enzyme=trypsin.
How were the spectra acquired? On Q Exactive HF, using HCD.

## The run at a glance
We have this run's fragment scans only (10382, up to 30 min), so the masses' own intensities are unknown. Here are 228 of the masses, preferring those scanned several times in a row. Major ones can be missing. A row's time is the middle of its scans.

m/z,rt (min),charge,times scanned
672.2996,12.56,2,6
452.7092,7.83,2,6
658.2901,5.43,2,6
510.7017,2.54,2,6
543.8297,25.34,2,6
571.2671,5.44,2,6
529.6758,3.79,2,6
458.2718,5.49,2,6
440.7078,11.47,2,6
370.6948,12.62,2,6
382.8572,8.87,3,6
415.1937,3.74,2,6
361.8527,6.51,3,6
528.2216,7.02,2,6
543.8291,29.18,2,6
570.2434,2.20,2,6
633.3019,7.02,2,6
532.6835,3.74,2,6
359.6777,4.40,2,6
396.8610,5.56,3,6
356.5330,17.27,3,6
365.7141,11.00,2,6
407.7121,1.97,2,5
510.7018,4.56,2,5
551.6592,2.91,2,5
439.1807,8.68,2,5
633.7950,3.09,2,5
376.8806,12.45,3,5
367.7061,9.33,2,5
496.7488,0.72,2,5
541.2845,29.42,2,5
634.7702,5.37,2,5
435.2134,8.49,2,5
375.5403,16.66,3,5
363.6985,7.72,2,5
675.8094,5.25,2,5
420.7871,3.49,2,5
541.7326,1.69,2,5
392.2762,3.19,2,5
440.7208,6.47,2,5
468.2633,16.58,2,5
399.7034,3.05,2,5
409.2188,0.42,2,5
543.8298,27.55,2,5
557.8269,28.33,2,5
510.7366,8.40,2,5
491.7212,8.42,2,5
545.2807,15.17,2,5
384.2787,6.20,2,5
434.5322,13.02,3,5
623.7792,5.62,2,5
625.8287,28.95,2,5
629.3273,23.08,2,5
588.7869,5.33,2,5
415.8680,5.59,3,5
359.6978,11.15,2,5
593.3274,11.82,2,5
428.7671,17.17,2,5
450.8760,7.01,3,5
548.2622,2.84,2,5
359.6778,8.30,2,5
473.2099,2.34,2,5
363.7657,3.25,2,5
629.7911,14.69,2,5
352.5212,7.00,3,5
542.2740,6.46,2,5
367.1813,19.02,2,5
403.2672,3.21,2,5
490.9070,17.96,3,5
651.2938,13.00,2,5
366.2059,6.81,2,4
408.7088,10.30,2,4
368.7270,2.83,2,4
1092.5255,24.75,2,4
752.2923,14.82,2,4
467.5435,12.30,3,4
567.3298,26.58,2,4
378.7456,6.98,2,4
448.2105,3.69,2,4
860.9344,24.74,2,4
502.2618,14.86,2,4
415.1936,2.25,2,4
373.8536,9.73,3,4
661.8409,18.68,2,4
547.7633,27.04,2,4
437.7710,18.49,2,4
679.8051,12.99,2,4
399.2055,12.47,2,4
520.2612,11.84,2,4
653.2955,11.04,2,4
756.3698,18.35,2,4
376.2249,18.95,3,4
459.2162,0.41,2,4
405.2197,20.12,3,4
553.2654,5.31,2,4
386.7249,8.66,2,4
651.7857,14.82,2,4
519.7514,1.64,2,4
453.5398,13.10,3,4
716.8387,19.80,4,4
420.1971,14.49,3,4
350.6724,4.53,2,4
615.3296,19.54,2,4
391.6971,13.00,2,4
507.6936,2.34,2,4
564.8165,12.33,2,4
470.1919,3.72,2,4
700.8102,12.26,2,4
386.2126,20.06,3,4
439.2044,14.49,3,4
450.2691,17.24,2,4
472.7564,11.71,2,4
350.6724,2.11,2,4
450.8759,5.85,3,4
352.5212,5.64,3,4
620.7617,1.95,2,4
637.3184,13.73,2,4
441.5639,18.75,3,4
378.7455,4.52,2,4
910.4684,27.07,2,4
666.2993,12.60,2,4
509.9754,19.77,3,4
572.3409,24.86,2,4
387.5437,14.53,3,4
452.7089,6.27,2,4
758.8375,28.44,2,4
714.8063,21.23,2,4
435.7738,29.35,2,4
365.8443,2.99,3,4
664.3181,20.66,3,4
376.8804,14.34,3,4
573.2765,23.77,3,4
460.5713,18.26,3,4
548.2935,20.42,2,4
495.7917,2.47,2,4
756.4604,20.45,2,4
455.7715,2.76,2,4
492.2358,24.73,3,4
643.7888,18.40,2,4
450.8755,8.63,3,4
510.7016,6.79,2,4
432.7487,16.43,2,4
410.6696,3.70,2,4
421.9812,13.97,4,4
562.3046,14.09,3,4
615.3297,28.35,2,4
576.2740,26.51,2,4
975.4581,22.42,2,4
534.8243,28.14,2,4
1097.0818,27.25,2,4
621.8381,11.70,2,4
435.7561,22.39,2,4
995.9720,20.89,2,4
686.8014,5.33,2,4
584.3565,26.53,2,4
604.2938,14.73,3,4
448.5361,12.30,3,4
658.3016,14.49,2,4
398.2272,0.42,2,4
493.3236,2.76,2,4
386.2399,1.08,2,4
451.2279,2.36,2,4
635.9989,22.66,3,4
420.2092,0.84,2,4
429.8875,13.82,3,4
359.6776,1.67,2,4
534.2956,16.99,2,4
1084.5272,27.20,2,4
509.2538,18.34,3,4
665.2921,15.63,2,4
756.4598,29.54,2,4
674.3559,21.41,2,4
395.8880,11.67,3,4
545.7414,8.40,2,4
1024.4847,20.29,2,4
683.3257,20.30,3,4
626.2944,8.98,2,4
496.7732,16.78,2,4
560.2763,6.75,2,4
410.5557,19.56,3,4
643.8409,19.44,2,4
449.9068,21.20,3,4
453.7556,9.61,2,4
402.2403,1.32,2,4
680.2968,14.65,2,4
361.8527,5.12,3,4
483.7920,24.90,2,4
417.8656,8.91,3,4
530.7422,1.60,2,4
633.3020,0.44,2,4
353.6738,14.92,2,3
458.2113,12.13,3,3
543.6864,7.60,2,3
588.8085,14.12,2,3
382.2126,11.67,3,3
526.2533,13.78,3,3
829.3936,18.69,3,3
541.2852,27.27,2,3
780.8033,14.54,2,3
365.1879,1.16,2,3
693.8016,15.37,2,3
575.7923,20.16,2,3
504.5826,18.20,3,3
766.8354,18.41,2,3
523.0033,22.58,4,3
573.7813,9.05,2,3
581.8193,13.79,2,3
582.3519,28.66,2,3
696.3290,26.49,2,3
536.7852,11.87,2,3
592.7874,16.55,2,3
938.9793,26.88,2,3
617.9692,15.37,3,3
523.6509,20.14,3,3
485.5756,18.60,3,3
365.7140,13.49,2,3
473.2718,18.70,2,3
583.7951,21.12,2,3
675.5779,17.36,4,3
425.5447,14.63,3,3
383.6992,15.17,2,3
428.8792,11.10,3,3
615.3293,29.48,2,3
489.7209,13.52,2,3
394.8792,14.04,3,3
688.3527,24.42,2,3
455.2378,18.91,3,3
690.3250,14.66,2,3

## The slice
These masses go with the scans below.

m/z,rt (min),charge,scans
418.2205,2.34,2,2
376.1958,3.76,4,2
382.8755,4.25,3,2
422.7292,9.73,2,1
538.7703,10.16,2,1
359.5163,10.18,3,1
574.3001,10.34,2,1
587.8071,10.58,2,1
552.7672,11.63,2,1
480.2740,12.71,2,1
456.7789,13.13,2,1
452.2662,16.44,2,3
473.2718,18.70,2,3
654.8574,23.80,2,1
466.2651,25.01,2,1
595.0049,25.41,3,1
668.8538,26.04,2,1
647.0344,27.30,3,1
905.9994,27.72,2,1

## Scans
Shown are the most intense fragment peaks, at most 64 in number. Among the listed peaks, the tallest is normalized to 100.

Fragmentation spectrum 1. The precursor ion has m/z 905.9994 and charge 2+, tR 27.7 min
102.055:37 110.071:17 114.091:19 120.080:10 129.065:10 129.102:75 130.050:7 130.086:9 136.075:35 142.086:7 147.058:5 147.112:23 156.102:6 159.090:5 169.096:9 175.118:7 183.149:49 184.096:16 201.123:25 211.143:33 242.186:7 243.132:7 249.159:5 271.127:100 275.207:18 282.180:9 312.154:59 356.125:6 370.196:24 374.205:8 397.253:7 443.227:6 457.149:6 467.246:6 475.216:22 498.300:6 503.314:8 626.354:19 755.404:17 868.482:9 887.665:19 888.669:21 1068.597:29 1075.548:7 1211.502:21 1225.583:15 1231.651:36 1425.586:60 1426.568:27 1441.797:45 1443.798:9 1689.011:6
Peptide: [Formyl]-IEVPLYSLLEQTHLK
Match confidence: probable
Ions assigned:
102.055 37 E immonium
110.071 17 H immonium
114.091 19 a1
120.080 10 ?
129.065 10 ?
129.102 75 y1-H2O
130.050 7 ?
130.086 9 y1-NH3
136.075 35 Y immonium
142.086 7 b1
147.058 5 ?
147.112 23 y1
156.102 6 ?
159.090 5 ?
169.096 9 ?
175.118 7 ?
183.149 49 ?
184.096 16 ?
201.123 25 ?
211.143 33 ?
242.186 7 y2-H2O
243.132 7 a2
249.159 5 ?
271.127 100 b2
275.207 18 ?
282.180 9 ?
312.154 59 ?
356.125 6 ?
370.196 24 b3
374.205 8 internal-PLY
397.253 7 y3
443.227 6 ?
457.149 6 ?
467.246 6 b4
475.216 22 ?
498.300 6 y4
503.314 8 ?
626.354 19 y5
755.404 17 y6
868.482 9 y7
887.665 19 ?
888.669 21 ?
1068.597 29 y9
1075.548 7 ?
1211.502 21 ?
1225.583 15 ?
1231.651 36 y10
1425.586 60 ?
1426.568 27 ?
1441.797 45 y12
1443.798 9 ?
1689.011 6 ?

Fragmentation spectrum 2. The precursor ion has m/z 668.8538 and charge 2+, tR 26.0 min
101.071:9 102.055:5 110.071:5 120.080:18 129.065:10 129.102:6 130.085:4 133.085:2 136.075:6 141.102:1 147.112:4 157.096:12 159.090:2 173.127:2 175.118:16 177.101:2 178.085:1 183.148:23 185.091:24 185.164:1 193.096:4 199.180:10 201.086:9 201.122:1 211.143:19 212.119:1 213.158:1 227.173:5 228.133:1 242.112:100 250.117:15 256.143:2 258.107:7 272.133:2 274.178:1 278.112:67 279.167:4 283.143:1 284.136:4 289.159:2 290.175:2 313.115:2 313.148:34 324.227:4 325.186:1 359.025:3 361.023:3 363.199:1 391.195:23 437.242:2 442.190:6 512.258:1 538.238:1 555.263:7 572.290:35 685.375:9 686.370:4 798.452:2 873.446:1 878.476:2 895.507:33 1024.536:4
Peptide: [Formyl]-GVGAEPLLPWNR
Match confidence: probable
Ions assigned:
101.071 9 internal-GA-CO
102.055 5 E immonium
110.071 5 ?
120.080 18 ?
129.065 10 internal-GA
129.102 6 ?
130.085 4 ?
133.085 2 ?
136.075 6 ?
141.102 1 ?
147.112 4 ?
157.096 12 a2
159.090 2 W immonium
173.127 2 ?
175.118 16 y1
177.101 2 ?
178.085 1 ?
183.148 23 internal-PL-CO
185.091 24 b2
185.164 1 ?
193.096 4 ?
199.180 10 internal-LL-CO
201.086 9 internal-AE
201.122 1 ?
211.143 19 internal-PL
212.119 1 ?
213.158 1 ?
227.173 5 internal-LL
228.133 1 internal-VGA
242.112 100 b3
250.117 15 ?
256.143 2 internal-PW-CO
258.107 7 internal-GAE
272.133 2 y2-NH3
274.178 1 ?
278.112 67 ?
279.167 4 ?
283.143 1 ?
284.136 4 internal-PW
289.159 2 y2
290.175 2 ?
313.115 2 ?
313.148 34 b4
324.227 4 internal-PLL
325.186 1 ?
359.025 3 ?
361.023 3 ?
363.199 1 ?
391.195 23 ?
437.242 2 ?
442.190 6 b5
512.258 1 ?
538.238 1 ?
555.263 7 y4-NH3
572.290 35 y4
685.375 9 y5
686.370 4 ?
798.452 2 y6
873.446 1 ?
878.476 2 y7-NH3
895.507 33 y7
1024.536 4 ?

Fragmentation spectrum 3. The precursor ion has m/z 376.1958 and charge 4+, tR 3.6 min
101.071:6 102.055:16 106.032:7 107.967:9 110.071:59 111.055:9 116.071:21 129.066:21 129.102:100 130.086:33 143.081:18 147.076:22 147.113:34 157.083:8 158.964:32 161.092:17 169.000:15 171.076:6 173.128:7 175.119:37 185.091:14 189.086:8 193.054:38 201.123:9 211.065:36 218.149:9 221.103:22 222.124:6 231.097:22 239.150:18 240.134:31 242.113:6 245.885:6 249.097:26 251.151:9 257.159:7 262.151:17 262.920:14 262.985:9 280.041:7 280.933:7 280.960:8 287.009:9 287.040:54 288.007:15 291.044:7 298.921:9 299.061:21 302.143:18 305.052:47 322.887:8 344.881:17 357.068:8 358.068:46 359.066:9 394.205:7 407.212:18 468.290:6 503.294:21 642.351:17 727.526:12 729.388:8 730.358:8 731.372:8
Peptide: KQPGSSTSSSSHLAK
Match confidence: probable
Ions assigned:
101.071 6 Q immonium
102.055 16 ?
106.032 7 ?
107.967 9 ?
110.071 59 H immonium
111.055 9 ?
116.071 21 ?
129.066 21 ?
129.102 100 y1-H2O
130.086 33 y1-NH3
143.081 18 ?
147.076 22 ?
147.113 34 y1
157.083 8 ?
158.964 32 ?
161.092 17 ?
169.000 15 ?
171.076 6 ?
173.128 7 ?
175.119 37 ?
185.091 14 ?
189.086 8 ?
193.054 38 ?
201.123 9 y2-NH3
211.065 36 ?
218.149 9 y2
221.103 22 ?
222.124 6 ?
231.097 22 ?
239.150 18 b2-H2O
240.134 31 b2-NH3
242.113 6 internal-PGS
245.885 6 ?
249.097 26 ?
251.151 9 ?
257.159 7 b2
262.151 17 ?
262.920 14 ?
262.985 9 ?
280.041 7 ?
280.933 7 ?
280.960 8 ?
287.009 9 ?
287.040 54 ?
288.007 15 ?
291.044 7 ?
298.921 9 ?
299.061 21 ?
302.143 18 ?
305.052 47 ?
322.887 8 ?
344.881 17 ?
357.068 8 ?
358.068 46 ?
359.066 9 ?
394.205 7 b4-NH3
407.212 18 ?
468.290 6 y4
503.294 21 ?
642.351 17 y6
727.526 12 ?
729.388 8 y7
730.358 8 ?
731.372 8 ?

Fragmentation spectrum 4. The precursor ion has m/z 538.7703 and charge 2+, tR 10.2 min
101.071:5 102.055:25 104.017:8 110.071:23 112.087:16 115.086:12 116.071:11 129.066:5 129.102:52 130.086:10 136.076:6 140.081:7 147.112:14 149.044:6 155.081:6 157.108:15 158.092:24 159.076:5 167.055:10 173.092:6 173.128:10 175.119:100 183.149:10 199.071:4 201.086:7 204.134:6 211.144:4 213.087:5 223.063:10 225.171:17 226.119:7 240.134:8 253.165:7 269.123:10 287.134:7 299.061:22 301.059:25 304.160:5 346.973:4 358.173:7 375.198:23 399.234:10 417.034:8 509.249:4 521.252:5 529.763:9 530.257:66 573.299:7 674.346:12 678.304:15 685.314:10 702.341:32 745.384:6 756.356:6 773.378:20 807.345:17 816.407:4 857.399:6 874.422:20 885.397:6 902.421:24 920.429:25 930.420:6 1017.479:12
Peptide: RLESSEAER
Match confidence: confident
Ions assigned:
101.071 5 ?
102.055 25 E immonium
104.017 8 ?
110.071 23 ?
112.087 16 R-NH3 immonium
115.086 12 ?
116.071 11 ?
129.066 5 ?
129.102 52 ?
130.086 10 ?
136.076 6 ?
140.081 7 ?
147.112 14 ?
149.044 6 ?
155.081 6 ?
157.108 15 y1-H2O
158.092 24 y1-NH3
159.076 5 ?
167.055 10 ?
173.092 6 internal-EA-CO
173.128 10 ?
175.119 100 y1
183.149 10 ?
199.071 4 ?
201.086 7 internal-EA
204.134 6 ?
211.144 4 ?
213.087 5 ?
223.063 10 ?
225.171 17 ?
226.119 7 ?
240.134 8 ?
253.165 7 b2-NH3
269.123 10 ?
287.134 7 y2-NH3
299.061 22 ?
301.059 25 ?
304.160 5 y2
346.973 4 ?
358.173 7 y3-NH3
375.198 23 y3
399.234 10 b3
417.034 8 ?
509.249 4 ?
521.252 5 ?
529.763 9 precursor-H2O 2+
530.257 66 precursor-NH3 2+
573.299 7 b5
674.346 12 a6
678.304 15 y6
685.314 10 b6-NH3
702.341 32 b6
745.384 6 a7
756.356 6 b7-NH3
773.378 20 b7
807.345 17 y7
816.407 4 ?
857.399 6 ?
874.422 20 a8
885.397 6 b8-NH3
902.421 24 b8
920.429 25 y8
930.420 6 ?
1017.479 12 ?

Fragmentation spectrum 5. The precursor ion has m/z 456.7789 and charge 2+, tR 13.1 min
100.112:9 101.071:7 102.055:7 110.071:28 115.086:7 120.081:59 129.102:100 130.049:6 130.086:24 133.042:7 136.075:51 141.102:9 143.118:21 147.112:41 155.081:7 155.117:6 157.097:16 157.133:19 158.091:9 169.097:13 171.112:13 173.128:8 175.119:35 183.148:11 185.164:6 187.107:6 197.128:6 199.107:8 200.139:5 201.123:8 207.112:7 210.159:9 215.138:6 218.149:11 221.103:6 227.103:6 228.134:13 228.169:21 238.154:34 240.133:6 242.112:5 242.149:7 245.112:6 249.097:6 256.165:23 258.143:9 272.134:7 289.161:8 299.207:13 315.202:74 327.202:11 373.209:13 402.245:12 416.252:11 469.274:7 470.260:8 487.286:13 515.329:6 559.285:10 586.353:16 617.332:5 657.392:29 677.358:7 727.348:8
Peptide: [Formyl]-KVAVATPAK
Match confidence: probable
Ions assigned:
100.112 9 ?
101.071 7 ?
102.055 7 ?
110.071 28 ?
115.086 7 ?
120.081 59 ?
129.102 100 a1
130.049 6 ?
130.086 24 y1-NH3
133.042 7 ?
136.075 51 ?
141.102 9 internal-PA-CO
143.118 21 internal-VA-CO
147.112 41 y1
155.081 7 ?
155.117 6 ?
157.097 16 b1
157.133 19 ?
158.091 9 ?
169.097 13 internal-PA
171.112 13 internal-VA
173.128 8 ?
175.119 35 ?
183.148 11 ?
185.164 6 ?
187.107 6 ?
197.128 6 ?
199.107 8 internal-TP
200.139 5 y2-H2O
201.123 8 y2-NH3
207.112 7 ?
210.159 9 ?
215.138 6 ?
218.149 11 y2
221.103 6 ?
227.103 6 ?
228.134 13 ?
228.169 21 a2
238.154 34 b2-H2O
240.133 6 ?
242.112 5 ?
242.149 7 internal-AVA
245.112 6 ?
249.097 6 ?
256.165 23 b2
258.143 9 ?
272.134 7 ?
289.161 8 ?
299.207 13 a3
315.202 74 y3
327.202 11 b3
373.209 13 ?
402.245 12 ?
416.252 11 y4
469.274 7 y5-H2O
470.260 8 y5-NH3
487.286 13 y5
515.329 6 ?
559.285 10 ?
586.353 16 y6
617.332 5 ?
657.392 29 y7
677.358 7 ?
727.348 8 ?

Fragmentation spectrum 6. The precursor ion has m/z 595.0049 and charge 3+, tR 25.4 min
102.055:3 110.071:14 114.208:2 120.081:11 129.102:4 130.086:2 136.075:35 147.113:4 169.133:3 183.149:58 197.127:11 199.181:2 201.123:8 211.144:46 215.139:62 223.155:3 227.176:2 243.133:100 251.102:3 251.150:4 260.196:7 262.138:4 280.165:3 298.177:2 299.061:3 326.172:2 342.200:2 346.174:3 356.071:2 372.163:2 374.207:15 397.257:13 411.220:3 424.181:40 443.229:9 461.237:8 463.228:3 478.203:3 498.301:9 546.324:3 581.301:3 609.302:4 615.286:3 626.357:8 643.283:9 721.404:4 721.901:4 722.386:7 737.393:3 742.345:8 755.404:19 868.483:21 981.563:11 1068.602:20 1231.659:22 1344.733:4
Relative to scan 1, this peptide measures about 27.99 Da lighter. Shared peaks include scan 1's y1, y3, y4, y5, y6, y7, y9 and y10. Moved by the same mass: scan 1's b2 to 243.133, b3 to 342.200.
Peptide: IEVPLYSLLEQTHLK
Match confidence: confident
Ions assigned:
102.055 3 E immonium
110.071 14 H immonium
114.208 2 ?
120.081 11 ?
129.102 4 y1-H2O
130.086 2 y1-NH3
136.075 35 Y immonium
147.113 4 y1
169.133 3 internal-VP-CO
183.149 58 internal-PL-CO
197.127 11 internal-VP
199.181 2 internal-LL-CO
201.123 8 internal-SL
211.144 46 internal-PL
215.139 62 a2
223.155 3 internal-HL-CO
227.176 2 internal-LL
243.133 100 b2
251.102 3 internal-YS
251.150 4 internal-HL
260.196 7 y2
262.138 4 ?
280.165 3 ?
298.177 2 ?
299.061 3 ?
326.172 2 internal-EVP
342.200 2 b3
346.174 3 ?
356.071 2 ?
372.163 2 ?
374.207 15 internal-PLY
397.257 13 y3
411.220 3 ?
424.181 40 ?
443.229 9 ?
461.237 8 internal-PLYS
463.228 3 ?
478.203 3 ?
498.301 9 y4
546.324 3 ?
581.301 3 ?
609.302 4 ?
615.286 3 ?
626.357 8 y5
643.283 9 ?
721.404 4 y12 2+
721.901 4 y12 2+ 13C
722.386 7 ?
737.393 3 y6-H2O
742.345 8 ?
755.404 19 y6
868.483 21 y7
981.563 11 y8
1068.602 20 y9
1231.659 22 y10
1344.733 4 y11

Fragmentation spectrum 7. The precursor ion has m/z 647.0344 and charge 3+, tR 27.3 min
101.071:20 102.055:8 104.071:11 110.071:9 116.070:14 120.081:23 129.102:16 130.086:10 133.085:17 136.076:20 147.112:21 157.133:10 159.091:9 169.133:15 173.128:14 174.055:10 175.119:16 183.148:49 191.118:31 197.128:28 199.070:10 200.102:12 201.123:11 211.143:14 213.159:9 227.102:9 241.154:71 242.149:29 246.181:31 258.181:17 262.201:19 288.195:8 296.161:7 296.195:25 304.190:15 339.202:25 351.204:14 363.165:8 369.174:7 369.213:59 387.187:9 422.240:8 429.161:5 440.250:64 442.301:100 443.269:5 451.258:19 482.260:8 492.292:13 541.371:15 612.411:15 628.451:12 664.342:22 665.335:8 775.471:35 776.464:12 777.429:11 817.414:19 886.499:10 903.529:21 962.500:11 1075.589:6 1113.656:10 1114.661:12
Peptide: [Formyl]-VLQALGSEPIQYAVPVVK
Match confidence: probable
Ions assigned:
101.071 20 Q immonium
102.055 8 E immonium
104.071 11 ?
110.071 9 ?
116.070 14 ?
120.081 23 ?
129.102 16 y1-H2O
130.086 10 y1-NH3
133.085 17 ?
136.076 20 Y immonium
147.112 21 y1
157.133 10 ?
159.091 9 ?
169.133 15 internal-VP-CO
173.128 14 y3 2+
174.055 10 ?
175.119 16 ?
183.148 49 internal-PI-CO
191.118 31 ?
197.128 28 internal-VP
199.070 10 ?
200.102 12 internal-QA
201.123 11 ?
211.143 14 internal-PI
213.159 9 a2
227.102 9 internal-EP
241.154 71 b2
242.149 29 internal-LQ
246.181 31 y2
258.181 17 ?
262.201 19 ?
288.195 8 ?
296.161 7 ?
296.195 25 internal-VPV
304.190 15 ?
339.202 25 internal-PIQ
351.204 14 b3-H2O
363.165 8 internal-QYA
369.174 7 ?
369.213 59 b3
387.187 9 internal-LGSE
422.240 8 b4-H2O
429.161 5 ?
440.250 64 b4
442.301 100 y4
443.269 5 ?
451.258 19 ?
482.260 8 ?
492.292 13 ?
541.371 15 y5
612.411 15 y6
628.451 12 ?
664.342 22 ?
665.335 8 ?
775.471 35 y7
776.464 12 ?
777.429 11 y15-NH3 2+
817.414 19 ?
886.499 10 y8-NH3
903.529 21 y8
962.500 11 ?
1075.589 6 ?
1113.656 10 y10
1114.661 12 y10 13C

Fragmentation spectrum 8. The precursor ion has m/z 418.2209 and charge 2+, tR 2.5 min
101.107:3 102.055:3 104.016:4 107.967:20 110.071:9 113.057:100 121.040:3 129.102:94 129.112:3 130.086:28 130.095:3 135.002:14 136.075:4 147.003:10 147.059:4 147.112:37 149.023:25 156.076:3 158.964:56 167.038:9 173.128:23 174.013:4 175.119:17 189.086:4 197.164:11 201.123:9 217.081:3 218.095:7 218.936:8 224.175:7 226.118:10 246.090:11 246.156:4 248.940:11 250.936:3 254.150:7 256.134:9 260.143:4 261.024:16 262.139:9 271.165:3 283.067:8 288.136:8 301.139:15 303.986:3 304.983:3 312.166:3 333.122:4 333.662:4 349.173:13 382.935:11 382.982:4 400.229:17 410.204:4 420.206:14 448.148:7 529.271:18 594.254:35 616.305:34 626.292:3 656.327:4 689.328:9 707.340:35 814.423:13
Peptide: KLC[Propionamide]ASDK
Match confidence: probable
Ions assigned:
101.107 3 a1
102.055 3 ?
104.016 4 ?
107.967 20 ?
110.071 9 ?
113.057 100 ?
121.040 3 ?
129.102 94 y1-H2O
129.112 3 ?
130.086 28 y1-NH3
130.095 3 ?
135.002 14 ?
136.075 4 ?
147.003 10 ?
147.059 4 ?
147.112 37 y1
149.023 25 ?
156.076 3 ?
158.964 56 ?
167.038 9 ?
173.128 23 ?
174.013 4 ?
175.119 17 ?
189.086 4 ?
197.164 11 ?
201.123 9 ?
217.081 3 ?
218.095 7 ?
218.936 8 ?
224.175 7 b2-H2O
226.118 10 ?
246.090 11 ?
246.156 4 ?
248.940 11 ?
250.936 3 ?
254.150 7 ?
256.134 9 ?
260.143 4 ?
261.024 16 ?
262.139 9 y2
271.165 3 ?
283.067 8 ?
288.136 8 ?
301.139 15 ?
303.986 3 ?
304.983 3 ?
312.166 3 ?
333.122 4 internal-C[Propionamide]AS
333.662 4 ?
349.173 13 y3
382.935 11 ?
382.982 4 ?
400.229 17 ?
410.204 4 ?
420.206 14 y4
448.148 7 internal-C[Propionamide]ASD
529.271 18 ?
594.254 35 y5
616.305 34 ?
626.292 3 ?
656.327 4 ?
689.328 9 b6
707.340 35 y6
814.423 13 ?

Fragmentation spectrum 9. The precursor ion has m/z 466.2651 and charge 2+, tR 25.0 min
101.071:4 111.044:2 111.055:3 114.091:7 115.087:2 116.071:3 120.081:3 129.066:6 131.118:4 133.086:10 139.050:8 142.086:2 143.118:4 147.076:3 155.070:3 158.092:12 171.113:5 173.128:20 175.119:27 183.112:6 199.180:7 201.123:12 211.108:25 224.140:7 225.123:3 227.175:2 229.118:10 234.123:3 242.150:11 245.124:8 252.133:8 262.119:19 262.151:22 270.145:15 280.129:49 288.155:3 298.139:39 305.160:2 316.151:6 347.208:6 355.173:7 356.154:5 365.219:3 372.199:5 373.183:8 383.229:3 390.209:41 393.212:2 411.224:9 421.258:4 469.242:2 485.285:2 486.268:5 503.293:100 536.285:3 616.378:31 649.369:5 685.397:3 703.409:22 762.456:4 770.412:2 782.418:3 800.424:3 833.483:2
Peptide: EVSLVTQR
Match confidence: likely
Ions assigned:
101.071 4 Q immonium
111.044 2 ?
111.055 3 ?
114.091 7 ?
115.087 2 ?
116.071 3 ?
120.081 3 ?
129.066 6 ?
131.118 4 ?
133.086 10 ?
139.050 8 ?
142.086 2 ?
143.118 4 ?
147.076 3 ?
155.070 3 ?
158.092 12 y1-NH3
171.113 5 ?
173.128 20 ?
175.119 27 y1
183.112 6 ?
199.180 7 ?
201.123 12 a2
211.108 25 b2-H2O
224.140 7 ?
225.123 3 ?
227.175 2 ?
229.118 10 b2
234.123 3 ?
242.150 11 ?
245.124 8 ?
252.133 8 ?
262.119 19 ?
262.151 22 ?
270.145 15 ?
280.129 49 ?
288.155 3 a3
298.139 39 b3-H2O
305.160 2 ?
316.151 6 b3
347.208 6 ?
355.173 7 ?
356.154 5 ?
365.219 3 ?
372.199 5 ?
373.183 8 ?
383.229 3 ?
390.209 41 ?
393.212 2 ?
411.224 9 b4-H2O
421.258 4 ?
469.242 2 ?
485.285 2 y4-H2O
486.268 5 y4-NH3
503.293 100 y4
536.285 3 ?
616.378 31 y5
649.369 5 ?
685.397 3 y6-H2O
703.409 22 y6
762.456 4 ?
770.412 2 ?
782.418 3 ?
800.424 3 ?
833.483 2 ?

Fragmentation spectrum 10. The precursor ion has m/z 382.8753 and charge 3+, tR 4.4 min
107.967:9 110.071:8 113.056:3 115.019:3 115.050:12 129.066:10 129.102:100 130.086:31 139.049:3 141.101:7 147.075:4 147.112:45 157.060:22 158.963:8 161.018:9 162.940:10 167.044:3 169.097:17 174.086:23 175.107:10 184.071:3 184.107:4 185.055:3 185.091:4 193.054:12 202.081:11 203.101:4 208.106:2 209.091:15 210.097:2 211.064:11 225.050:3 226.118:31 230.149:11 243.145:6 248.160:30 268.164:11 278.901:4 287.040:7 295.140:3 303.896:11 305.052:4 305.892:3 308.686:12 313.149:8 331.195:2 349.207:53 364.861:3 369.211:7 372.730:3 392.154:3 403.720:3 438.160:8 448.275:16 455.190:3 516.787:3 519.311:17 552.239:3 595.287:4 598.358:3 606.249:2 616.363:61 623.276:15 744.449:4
Peptide: NSSNKPAVTTK
Match confidence: confident
Ions assigned:
107.967 9 ?
110.071 8 ?
113.056 3 ?
115.019 3 ?
115.050 12 ?
129.066 10 ?
129.102 100 y1-H2O
130.086 31 y1-NH3
139.049 3 ?
141.101 7 internal-PA-CO
147.075 4 ?
147.112 45 y1
157.060 22 ?
158.963 8 ?
161.018 9 ?
162.940 10 ?
167.044 3 ?
169.097 17 internal-PA
174.086 23 a2
175.107 10 y3 2+
184.071 3 b2-H2O
184.107 4 ?
185.055 3 b2-NH3
185.091 4 internal-TT-H2O
193.054 12 ?
202.081 11 b2
203.101 4 internal-TT
208.106 2 ?
209.091 15 ?
210.097 2 ?
211.064 11 ?
225.050 3 ?
226.118 31 ?
230.149 11 y2-H2O
243.145 6 internal-NK
248.160 30 y2
268.164 11 internal-PAV
278.901 4 ?
287.040 7 ?
295.140 3 ?
303.896 11 ?
305.052 4 ?
305.892 3 ?
308.686 12 y6 2+
313.149 8 ?
331.195 2 y3-H2O
349.207 53 y3
364.861 3 ?
369.211 7 internal-PAVT
372.730 3 y7 2+
392.154 3 ?
403.720 3 ?
438.160 8 ?
448.275 16 y4
455.190 3 ?
516.787 3 y10 2+
519.311 17 y5
552.239 3 ?
595.287 4 ?
598.358 3 y6-H2O
606.249 2 ?
616.363 61 y6
623.276 15 ?
744.449 4 ?

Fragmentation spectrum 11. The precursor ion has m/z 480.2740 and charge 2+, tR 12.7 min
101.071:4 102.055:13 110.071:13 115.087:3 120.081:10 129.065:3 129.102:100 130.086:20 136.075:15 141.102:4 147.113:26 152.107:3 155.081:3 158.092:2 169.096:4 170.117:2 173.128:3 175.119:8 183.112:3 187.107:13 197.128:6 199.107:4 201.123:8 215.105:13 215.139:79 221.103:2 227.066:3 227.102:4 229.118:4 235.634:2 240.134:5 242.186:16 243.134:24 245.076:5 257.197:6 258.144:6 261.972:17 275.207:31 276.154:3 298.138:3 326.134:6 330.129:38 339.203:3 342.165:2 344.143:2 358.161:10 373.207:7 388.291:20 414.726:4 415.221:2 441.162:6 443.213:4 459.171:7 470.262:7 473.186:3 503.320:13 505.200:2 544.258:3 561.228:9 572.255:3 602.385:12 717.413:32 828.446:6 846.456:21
Peptide: LEDVDLKK
Match confidence: confident
Ions assigned:
101.071 4 ?
102.055 13 E immonium
110.071 13 ?
115.087 3 ?
120.081 10 ?
129.065 3 ?
129.102 100 y1-H2O
130.086 20 y1-NH3
136.075 15 ?
141.102 4 ?
147.113 26 y1
152.107 3 ?
155.081 3 ?
158.092 2 ?
169.096 4 ?
170.117 2 ?
173.128 3 ?
175.119 8 ?
183.112 3 ?
187.107 13 ?
197.128 6 ?
199.107 4 ?
201.123 8 internal-DL-CO
215.105 13 ?
215.139 79 a2
221.103 2 ?
227.066 3 internal-ED-H2O
227.102 4 ?
229.118 4 internal-DL
235.634 2 ?
240.134 5 ?
242.186 16 internal-LK
243.134 24 b2
245.076 5 internal-ED
257.197 6 y2-H2O
258.144 6 ?
261.972 17 ?
275.207 31 y2
276.154 3 ?
298.138 3 ?
326.134 6 internal-EDV-H2O
330.129 38 internal-DVD
339.203 3 ?
342.165 2 ?
344.143 2 internal-EDV
358.161 10 b3
373.207 7 ?
388.291 20 y3
414.726 4 y7-H2O 2+
415.221 2 y7-NH3 2+
441.162 6 ?
443.213 4 internal-DVDL
459.171 7 internal-EDVD
470.262 7 ?
473.186 3 ?
503.320 13 y4
505.200 2 ?
544.258 3 a5
561.228 9 ?
572.255 3 b5
602.385 12 y5
717.413 32 y6
828.446 6 y7-H2O
846.456 21 y7

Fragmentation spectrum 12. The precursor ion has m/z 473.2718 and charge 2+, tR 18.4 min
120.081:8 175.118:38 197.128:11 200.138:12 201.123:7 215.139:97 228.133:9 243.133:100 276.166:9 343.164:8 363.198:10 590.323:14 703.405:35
Peptide: IEINLSTR
Match confidence: confident
Ions assigned:
120.081 8 ?
175.118 38 y1
197.128 11 ?
200.138 12 internal-IN-CO
201.123 7 internal-LS
215.139 97 a2
228.133 9 internal-IN
243.133 100 b2
276.166 9 y2
343.164 8 ?
363.198 10 y3
590.323 14 y5
703.405 35 y6

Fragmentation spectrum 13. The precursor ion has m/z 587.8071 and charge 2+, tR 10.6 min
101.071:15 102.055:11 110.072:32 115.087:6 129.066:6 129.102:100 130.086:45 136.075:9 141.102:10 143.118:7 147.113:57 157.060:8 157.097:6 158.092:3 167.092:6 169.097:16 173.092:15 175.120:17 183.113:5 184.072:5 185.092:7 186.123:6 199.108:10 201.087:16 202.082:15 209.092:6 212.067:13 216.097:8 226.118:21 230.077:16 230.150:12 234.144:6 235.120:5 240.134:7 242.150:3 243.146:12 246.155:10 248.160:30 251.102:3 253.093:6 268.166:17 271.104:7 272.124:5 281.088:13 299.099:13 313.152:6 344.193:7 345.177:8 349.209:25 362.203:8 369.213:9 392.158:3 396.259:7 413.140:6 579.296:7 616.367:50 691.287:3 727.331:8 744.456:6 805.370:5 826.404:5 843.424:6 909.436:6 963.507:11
Relative to scan 10, this peptide measures about 28.00 Da heavier. Recurring here: that scan's y1, y2, y3 and y6. Moved by the same mass: scan 10's b2 to 230.077.
Peptide: [Formyl]-NSSNKPAVTTK
Match confidence: probable
Ions assigned:
101.071 15 ?
102.055 11 ?
110.072 32 ?
115.087 6 ?
129.066 6 ?
129.102 100 y1-H2O
130.086 45 y1-NH3
136.075 9 ?
141.102 10 ?
143.118 7 ?
147.113 57 y1
157.060 8 ?
157.097 6 ?
158.092 3 ?
167.092 6 ?
169.097 16 ?
173.092 15 ?
175.120 17 ?
183.113 5 ?
184.072 5 ?
185.092 7 ?
186.123 6 ?
199.108 10 ?
201.087 16 ?
202.082 15 a2
209.092 6 ?
212.067 13 b2-H2O
216.097 8 ?
226.118 21 ?
230.077 16 b2
230.150 12 y2-H2O
234.144 6 ?
235.120 5 ?
240.134 7 ?
242.150 3 ?
243.146 12 ?
246.155 10 ?
248.160 30 y2
251.102 3 ?
253.093 6 ?
268.166 17 internal-PAV
271.104 7 ?
272.124 5 ?
281.088 13 ?
299.099 13 b3-H2O
313.152 6 ?
344.193 7 ?
345.177 8 ?
349.209 25 y3
362.203 8 ?
369.213 9 internal-PAVT
392.158 3 ?
396.259 7 internal-KPAV
413.140 6 b4-H2O
579.296 7 precursor-NH3 2+
616.367 50 y6
691.287 3 ?
727.331 8 b7
744.456 6 y7
805.370 5 ?
826.404 5 b8
843.424 6 ?
909.436 6 b9-H2O
963.507 11 ?

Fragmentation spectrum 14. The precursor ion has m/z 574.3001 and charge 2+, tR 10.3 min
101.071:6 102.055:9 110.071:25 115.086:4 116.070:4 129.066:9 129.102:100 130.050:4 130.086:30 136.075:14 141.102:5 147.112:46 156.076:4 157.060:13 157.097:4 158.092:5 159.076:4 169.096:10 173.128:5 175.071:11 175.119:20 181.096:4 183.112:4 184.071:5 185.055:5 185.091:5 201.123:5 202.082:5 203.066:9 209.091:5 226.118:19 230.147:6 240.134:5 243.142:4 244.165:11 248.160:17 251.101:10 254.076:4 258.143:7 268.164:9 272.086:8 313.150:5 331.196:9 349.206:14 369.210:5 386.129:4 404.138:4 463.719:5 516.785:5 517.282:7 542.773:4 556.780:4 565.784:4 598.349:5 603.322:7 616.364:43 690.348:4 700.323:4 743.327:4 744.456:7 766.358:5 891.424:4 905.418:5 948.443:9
Against scan 10, this peptide measures about 0.98 Da heavier. The peaks in common include that scan's y1, y2, y3, y6 and y10 2+. Shifted by that mass: scan 10's b2 to 203.066.
Peptide: N[Deamidated]SSNKPAVTTK
Match confidence: probable
Next best: NSSN[Deamidated]KPAVTTK [unlikely]
These differ only in where the modification sits.
Ions assigned (top candidate):
101.071 6 ?
102.055 9 ?
110.071 25 ?
115.086 4 ?
116.070 4 ?
129.066 9 ?
129.102 100 y1-H2O
130.050 4 ?
130.086 30 y1-NH3
136.075 14 ?
141.102 5 ?
147.112 46 y1
156.076 4 ?
157.060 13 ?
157.097 4 ?
158.092 5 ?
159.076 4 ?
169.096 10 ?
173.128 5 ?
175.071 11 a2
175.119 20 ?
181.096 4 ?
183.112 4 ?
184.071 5 ?
185.055 5 b2-H2O
185.091 5 ?
201.123 5 ?
202.082 5 ?
203.066 9 b2
209.091 5 ?
226.118 19 ?
230.147 6 y2-H2O
240.134 5 ?
243.142 4 ?
244.165 11 ?
248.160 17 y2
251.101 10 ?
254.076 4 ?
258.143 7 ?
268.164 9 internal-PAV
272.086 8 b3-H2O
313.150 5 ?
331.196 9 y3-H2O
349.206 14 y3
369.210 5 internal-PAVT
386.129 4 b4-H2O
404.138 4 b4
463.719 5 ?
516.785 5 y10 2+
517.282 7 ?
542.773 4 ?
556.780 4 ?
565.784 4 precursor-NH3 2+
598.349 5 y6-H2O
603.322 7 ?
616.364 43 y6
690.348 4 ?
700.323 4 b7
743.327 4 ?
744.456 7 y7
766.358 5 ?
891.424 4 ?
905.418 5 ?
948.443 9 ?

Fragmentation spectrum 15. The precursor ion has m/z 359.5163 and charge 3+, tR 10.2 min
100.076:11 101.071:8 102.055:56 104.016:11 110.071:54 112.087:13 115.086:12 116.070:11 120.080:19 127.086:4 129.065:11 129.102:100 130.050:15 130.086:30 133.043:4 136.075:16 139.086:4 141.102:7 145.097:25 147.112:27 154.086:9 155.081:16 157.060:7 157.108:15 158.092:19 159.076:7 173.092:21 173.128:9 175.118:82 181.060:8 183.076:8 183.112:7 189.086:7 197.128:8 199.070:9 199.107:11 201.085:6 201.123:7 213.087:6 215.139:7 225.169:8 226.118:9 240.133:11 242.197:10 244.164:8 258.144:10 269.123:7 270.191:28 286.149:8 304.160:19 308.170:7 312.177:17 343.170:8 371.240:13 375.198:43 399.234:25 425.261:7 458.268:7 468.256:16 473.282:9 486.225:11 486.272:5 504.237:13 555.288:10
The same neutral mass as scan 4, at another charge and at about the same time. Shared peaks include that scan's b3, y1, y2 and y3.
Peptide: RLESSEAER
Match confidence: confident
Ions assigned:
100.076 11 ?
101.071 8 ?
102.055 56 E immonium
104.016 11 ?
110.071 54 ?
112.087 13 R-NH3 immonium
115.086 12 ?
116.070 11 ?
120.080 19 ?
127.086 4 b2-NH3 2+
129.065 11 ?
129.102 100 ?
130.050 15 ?
130.086 30 ?
133.043 4 ?
136.075 16 ?
139.086 4 ?
141.102 7 ?
145.097 25 ?
147.112 27 ?
154.086 9 ?
155.081 16 ?
157.060 7 ?
157.108 15 y1-H2O
158.092 19 y1-NH3
159.076 7 ?
173.092 21 ?
173.128 9 ?
175.118 82 y1
181.060 8 ?
183.076 8 ?
183.112 7 ?
189.086 7 ?
197.128 8 ?
199.070 9 ?
199.107 11 ?
201.085 6 ?
201.123 7 ?
213.087 6 ?
215.139 7 ?
225.169 8 ?
226.118 9 ?
240.133 11 ?
242.197 10 a2
244.164 8 ?
258.144 10 ?
269.123 7 ?
270.191 28 b2
286.149 8 y2-H2O
304.160 19 y2
308.170 7 ?
312.177 17 ?
343.170 8 ?
371.240 13 a3
375.198 43 y3
399.234 25 b3
425.261 7 ?
458.268 7 ?
468.256 16 b4-H2O
473.282 9 ?
486.225 11 y4-H2O
486.272 5 ?
504.237 13 y4
555.288 10 b5-H2O

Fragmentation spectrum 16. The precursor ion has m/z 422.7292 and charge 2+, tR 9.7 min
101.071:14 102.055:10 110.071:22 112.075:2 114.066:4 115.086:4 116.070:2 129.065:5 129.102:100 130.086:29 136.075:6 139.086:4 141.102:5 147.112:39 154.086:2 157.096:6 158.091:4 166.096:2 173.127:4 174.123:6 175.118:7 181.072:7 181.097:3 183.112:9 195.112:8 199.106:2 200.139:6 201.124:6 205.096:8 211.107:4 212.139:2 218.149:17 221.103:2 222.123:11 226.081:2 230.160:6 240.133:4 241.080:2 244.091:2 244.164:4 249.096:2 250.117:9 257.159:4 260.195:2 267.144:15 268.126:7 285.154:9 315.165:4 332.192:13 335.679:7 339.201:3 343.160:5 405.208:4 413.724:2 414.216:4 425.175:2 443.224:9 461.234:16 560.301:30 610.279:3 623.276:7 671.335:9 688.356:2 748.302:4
Peptide: [Formyl]-KQVENAK
Match confidence: probable
Ions assigned:
101.071 14 Q immonium
102.055 10 E immonium
110.071 22 ?
112.075 2 ?
114.066 4 ?
115.086 4 ?
116.070 2 ?
129.065 5 ?
129.102 100 a1
130.086 29 y1-NH3
136.075 6 ?
139.086 4 ?
141.102 5 ?
147.112 39 y1
154.086 2 ?
157.096 6 b1
158.091 4 ?
166.096 2 ?
173.127 4 ?
174.123 6 ?
175.118 7 ?
181.072 7 ?
181.097 3 ?
183.112 9 ?
195.112 8 ?
199.106 2 ?
200.139 6 y2-H2O
201.124 6 y2-NH3
205.096 8 ?
211.107 4 ?
212.139 2 ?
218.149 17 y2
221.103 2 ?
222.123 11 ?
226.081 2 internal-EN-H2O
230.160 6 ?
240.133 4 ?
241.080 2 ?
244.091 2 internal-EN
244.164 4 ?
249.096 2 ?
250.117 9 ?
257.159 4 a2
260.195 2 ?
267.144 15 b2-H2O
268.126 7 b2-NH3
285.154 9 b2
315.165 4 y3-NH3
332.192 13 y3
335.679 7 y6-H2O 2+
339.201 3 ?
343.160 5 internal-VEN
405.208 4 ?
413.724 2 precursor-H2O 2+
414.216 4 precursor-NH3 2+
425.175 2 ?
443.224 9 y4-H2O
461.234 16 y4
560.301 30 y5
610.279 3 b5-NH3
623.276 7 ?
671.335 9 y6-NH3
688.356 2 y6
748.302 4 ?

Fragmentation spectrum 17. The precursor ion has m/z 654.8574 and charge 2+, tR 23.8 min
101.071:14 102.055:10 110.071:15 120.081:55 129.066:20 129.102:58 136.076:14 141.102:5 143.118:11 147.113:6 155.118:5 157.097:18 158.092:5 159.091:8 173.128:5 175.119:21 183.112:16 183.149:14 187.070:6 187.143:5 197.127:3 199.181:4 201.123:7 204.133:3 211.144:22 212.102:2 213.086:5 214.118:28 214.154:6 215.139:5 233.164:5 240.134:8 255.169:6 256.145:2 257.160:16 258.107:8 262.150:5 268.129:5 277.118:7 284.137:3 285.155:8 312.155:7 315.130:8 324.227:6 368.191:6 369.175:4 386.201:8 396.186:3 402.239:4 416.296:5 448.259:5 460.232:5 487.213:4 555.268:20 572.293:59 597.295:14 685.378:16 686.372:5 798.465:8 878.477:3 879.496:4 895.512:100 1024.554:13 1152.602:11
Against scan 2, this peptide measures about 27.99 Da lighter. Shared peaks include that scan's y1, y4, y5, y6 and y7. Moved by the same mass: that scan's b2 to 157.097, b3 to 214.118, b4 to 285.155.
Peptide: GVGAEPLLPWNR
Match confidence: confident
Ions assigned:
101.071 14 internal-GA-CO
102.055 10 E immonium
110.071 15 ?
120.081 55 ?
129.066 20 internal-GA
129.102 58 a2
136.076 14 ?
141.102 5 ?
143.118 11 ?
147.113 6 ?
155.118 5 ?
157.097 18 b2
158.092 5 y1-NH3
159.091 8 W immonium
173.128 5 ?
175.119 21 y1
183.112 16 ?
183.149 14 internal-PL-CO
187.070 6 ?
187.143 5 ?
197.127 3 ?
199.181 4 ?
201.123 7 ?
204.133 3 ?
211.144 22 internal-PL
212.102 2 ?
213.086 5 ?
214.118 28 b3
214.154 6 ?
215.139 5 ?
233.164 5 ?
240.134 8 ?
255.169 6 ?
256.145 2 internal-PW-CO
257.160 16 a4
258.107 8 internal-GAE
262.150 5 ?
268.129 5 ?
277.118 7 ?
284.137 3 internal-PW
285.155 8 b4
312.155 7 ?
315.130 8 ?
324.227 6 internal-PLL
368.191 6 ?
369.175 4 ?
386.201 8 ?
396.186 3 b5-H2O
402.239 4 ?
416.296 5 ?
448.259 5 y7 2+
460.232 5 ?
487.213 4 ?
555.268 20 y4-NH3
572.293 59 y4
597.295 14 ?
685.378 16 y5
686.372 5 ?
798.465 8 y6
878.477 3 y7-NH3
879.496 4 ?
895.512 100 y7
1024.554 13 y8
1152.602 11 y10

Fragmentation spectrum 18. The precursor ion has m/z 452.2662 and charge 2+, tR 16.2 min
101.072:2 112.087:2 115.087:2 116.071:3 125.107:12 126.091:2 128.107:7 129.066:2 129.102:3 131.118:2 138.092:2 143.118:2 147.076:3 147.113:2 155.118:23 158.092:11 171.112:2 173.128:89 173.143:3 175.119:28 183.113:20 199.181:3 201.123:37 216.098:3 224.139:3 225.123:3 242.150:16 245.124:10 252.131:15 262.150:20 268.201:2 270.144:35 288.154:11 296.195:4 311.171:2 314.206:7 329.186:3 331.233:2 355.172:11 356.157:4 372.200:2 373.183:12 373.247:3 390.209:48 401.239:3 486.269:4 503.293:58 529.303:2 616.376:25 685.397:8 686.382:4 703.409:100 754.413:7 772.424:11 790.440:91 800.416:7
Peptide: LSLSLSQR
Match confidence: probable
Next best: LSLSLQSR [unlikely]
The peaks leave doubt about the order of one residue pair.
Ions assigned (top candidate):
101.072 2 Q immonium
112.087 2 R-NH3 immonium
115.087 2 ?
116.071 3 ?
125.107 12 ?
126.091 2 ?
128.107 7 ?
129.066 2 ?
129.102 3 ?
131.118 2 ?
138.092 2 ?
143.118 2 ?
147.076 3 ?
147.113 2 ?
155.118 23 ?
158.092 11 y1-NH3
171.112 2 ?
173.128 89 a2
173.143 3 ?
175.119 28 y1
183.113 20 b2-H2O
199.181 3 ?
201.123 37 b2
216.098 3 internal-SQ
224.139 3 ?
225.123 3 ?
242.150 16 ?
245.124 10 ?
252.131 15 ?
262.150 20 ?
268.201 2 ?
270.144 35 internal-SLS-H2O
288.154 11 internal-SLS
296.195 4 b3-H2O
311.171 2 ?
314.206 7 b3
329.186 3 ?
331.233 2 ?
355.172 11 ?
356.157 4 ?
372.200 2 y3-H2O
373.183 12 y3-NH3
373.247 3 a4
390.209 48 y3
401.239 3 b4
486.269 4 y4-NH3
503.293 58 y4
529.303 2 ?
616.376 25 ?
685.397 8 y6-H2O
686.382 4 y6-NH3
703.409 100 y6
754.413 7 ?
772.424 11 y7-H2O
790.440 91 y7
800.416 7 ?

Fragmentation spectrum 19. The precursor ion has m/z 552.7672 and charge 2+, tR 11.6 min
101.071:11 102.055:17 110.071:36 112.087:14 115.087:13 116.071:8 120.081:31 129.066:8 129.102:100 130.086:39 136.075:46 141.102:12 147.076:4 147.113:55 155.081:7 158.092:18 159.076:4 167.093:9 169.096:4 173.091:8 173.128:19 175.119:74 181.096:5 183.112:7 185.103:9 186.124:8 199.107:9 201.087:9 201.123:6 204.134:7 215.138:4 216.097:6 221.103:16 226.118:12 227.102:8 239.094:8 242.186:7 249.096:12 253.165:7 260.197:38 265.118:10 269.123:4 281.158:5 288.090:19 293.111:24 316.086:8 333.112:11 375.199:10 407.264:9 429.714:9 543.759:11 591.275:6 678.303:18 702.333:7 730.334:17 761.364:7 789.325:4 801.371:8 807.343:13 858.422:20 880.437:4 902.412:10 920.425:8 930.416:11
Compared with scan 4, the neutral mass is about 27.99 Da heavier. The peaks in common include scan 4's y1, y3, y6, y7 and y8. Shifted by that mass: that scan's b6 to 730.334, b7 to 801.371, b8 to 930.416.
Peptide: [Formyl]-RLESSEAER
Match confidence: likely
Ions assigned:
101.071 11 ?
102.055 17 E immonium
110.071 36 ?
112.087 14 R-NH3 immonium
115.087 13 ?
116.071 8 ?
120.081 31 ?
129.066 8 ?
129.102 100 ?
130.086 39 ?
136.075 46 ?
141.102 12 ?
147.076 4 ?
147.113 55 ?
155.081 7 ?
158.092 18 y1-NH3
159.076 4 ?
167.093 9 ?
169.096 4 ?
173.091 8 ?
173.128 19 ?
175.119 74 y1
181.096 5 ?
183.112 7 ?
185.103 9 b1
186.124 8 ?
199.107 9 ?
201.087 9 ?
201.123 6 ?
204.134 7 ?
215.138 4 ?
216.097 6 ?
221.103 16 ?
226.118 12 ?
227.102 8 ?
239.094 8 ?
242.186 7 ?
249.096 12 ?
253.165 7 ?
260.197 38 ?
265.118 10 ?
269.123 4 ?
281.158 5 b2-NH3
288.090 19 ?
293.111 24 ?
316.086 8 ?
333.112 11 ?
375.199 10 y3
407.264 9 ?
429.714 9 ?
543.759 11 precursor-H2O 2+
591.275 6 y5
678.303 18 y6
702.333 7 ?
730.334 17 b6
761.364 7 ?
789.325 4 y7-H2O
801.371 8 b7
807.343 13 y7
858.422 20 ?
880.437 4 ?
902.412 10 y8-H2O
920.425 8 y8
930.416 11 b8

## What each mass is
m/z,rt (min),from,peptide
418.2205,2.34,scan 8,KLC[Propionamide]ASDK
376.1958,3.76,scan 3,KQPGSSTSSSSHLAK
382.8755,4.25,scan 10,NSSNKPAVTTK
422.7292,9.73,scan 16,[Formyl]-KQVENAK
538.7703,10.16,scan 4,RLESSEAER
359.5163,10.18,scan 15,RLESSEAER
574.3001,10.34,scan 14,N[Deamidated]SSNKPAVTTK (site uncertain)
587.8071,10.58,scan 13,[Formyl]-NSSNKPAVTTK
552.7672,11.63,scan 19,[Formyl]-RLESSEAER (uncertain)
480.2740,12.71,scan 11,LEDVDLKK
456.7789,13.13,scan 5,[Formyl]-KVAVATPAK
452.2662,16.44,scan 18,LSLSLSQR
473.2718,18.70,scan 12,IEINLSTR
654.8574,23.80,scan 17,GVGAEPLLPWNR
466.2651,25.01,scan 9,EVSLVTQR (uncertain)
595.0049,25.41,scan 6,IEVPLYSLLEQTHLK
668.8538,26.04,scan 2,[Formyl]-GVGAEPLLPWNR
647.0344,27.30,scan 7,[Formyl]-VLQALGSEPIQYAVPVVK
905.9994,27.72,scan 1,[Formyl]-IEVPLYSLLEQTHLK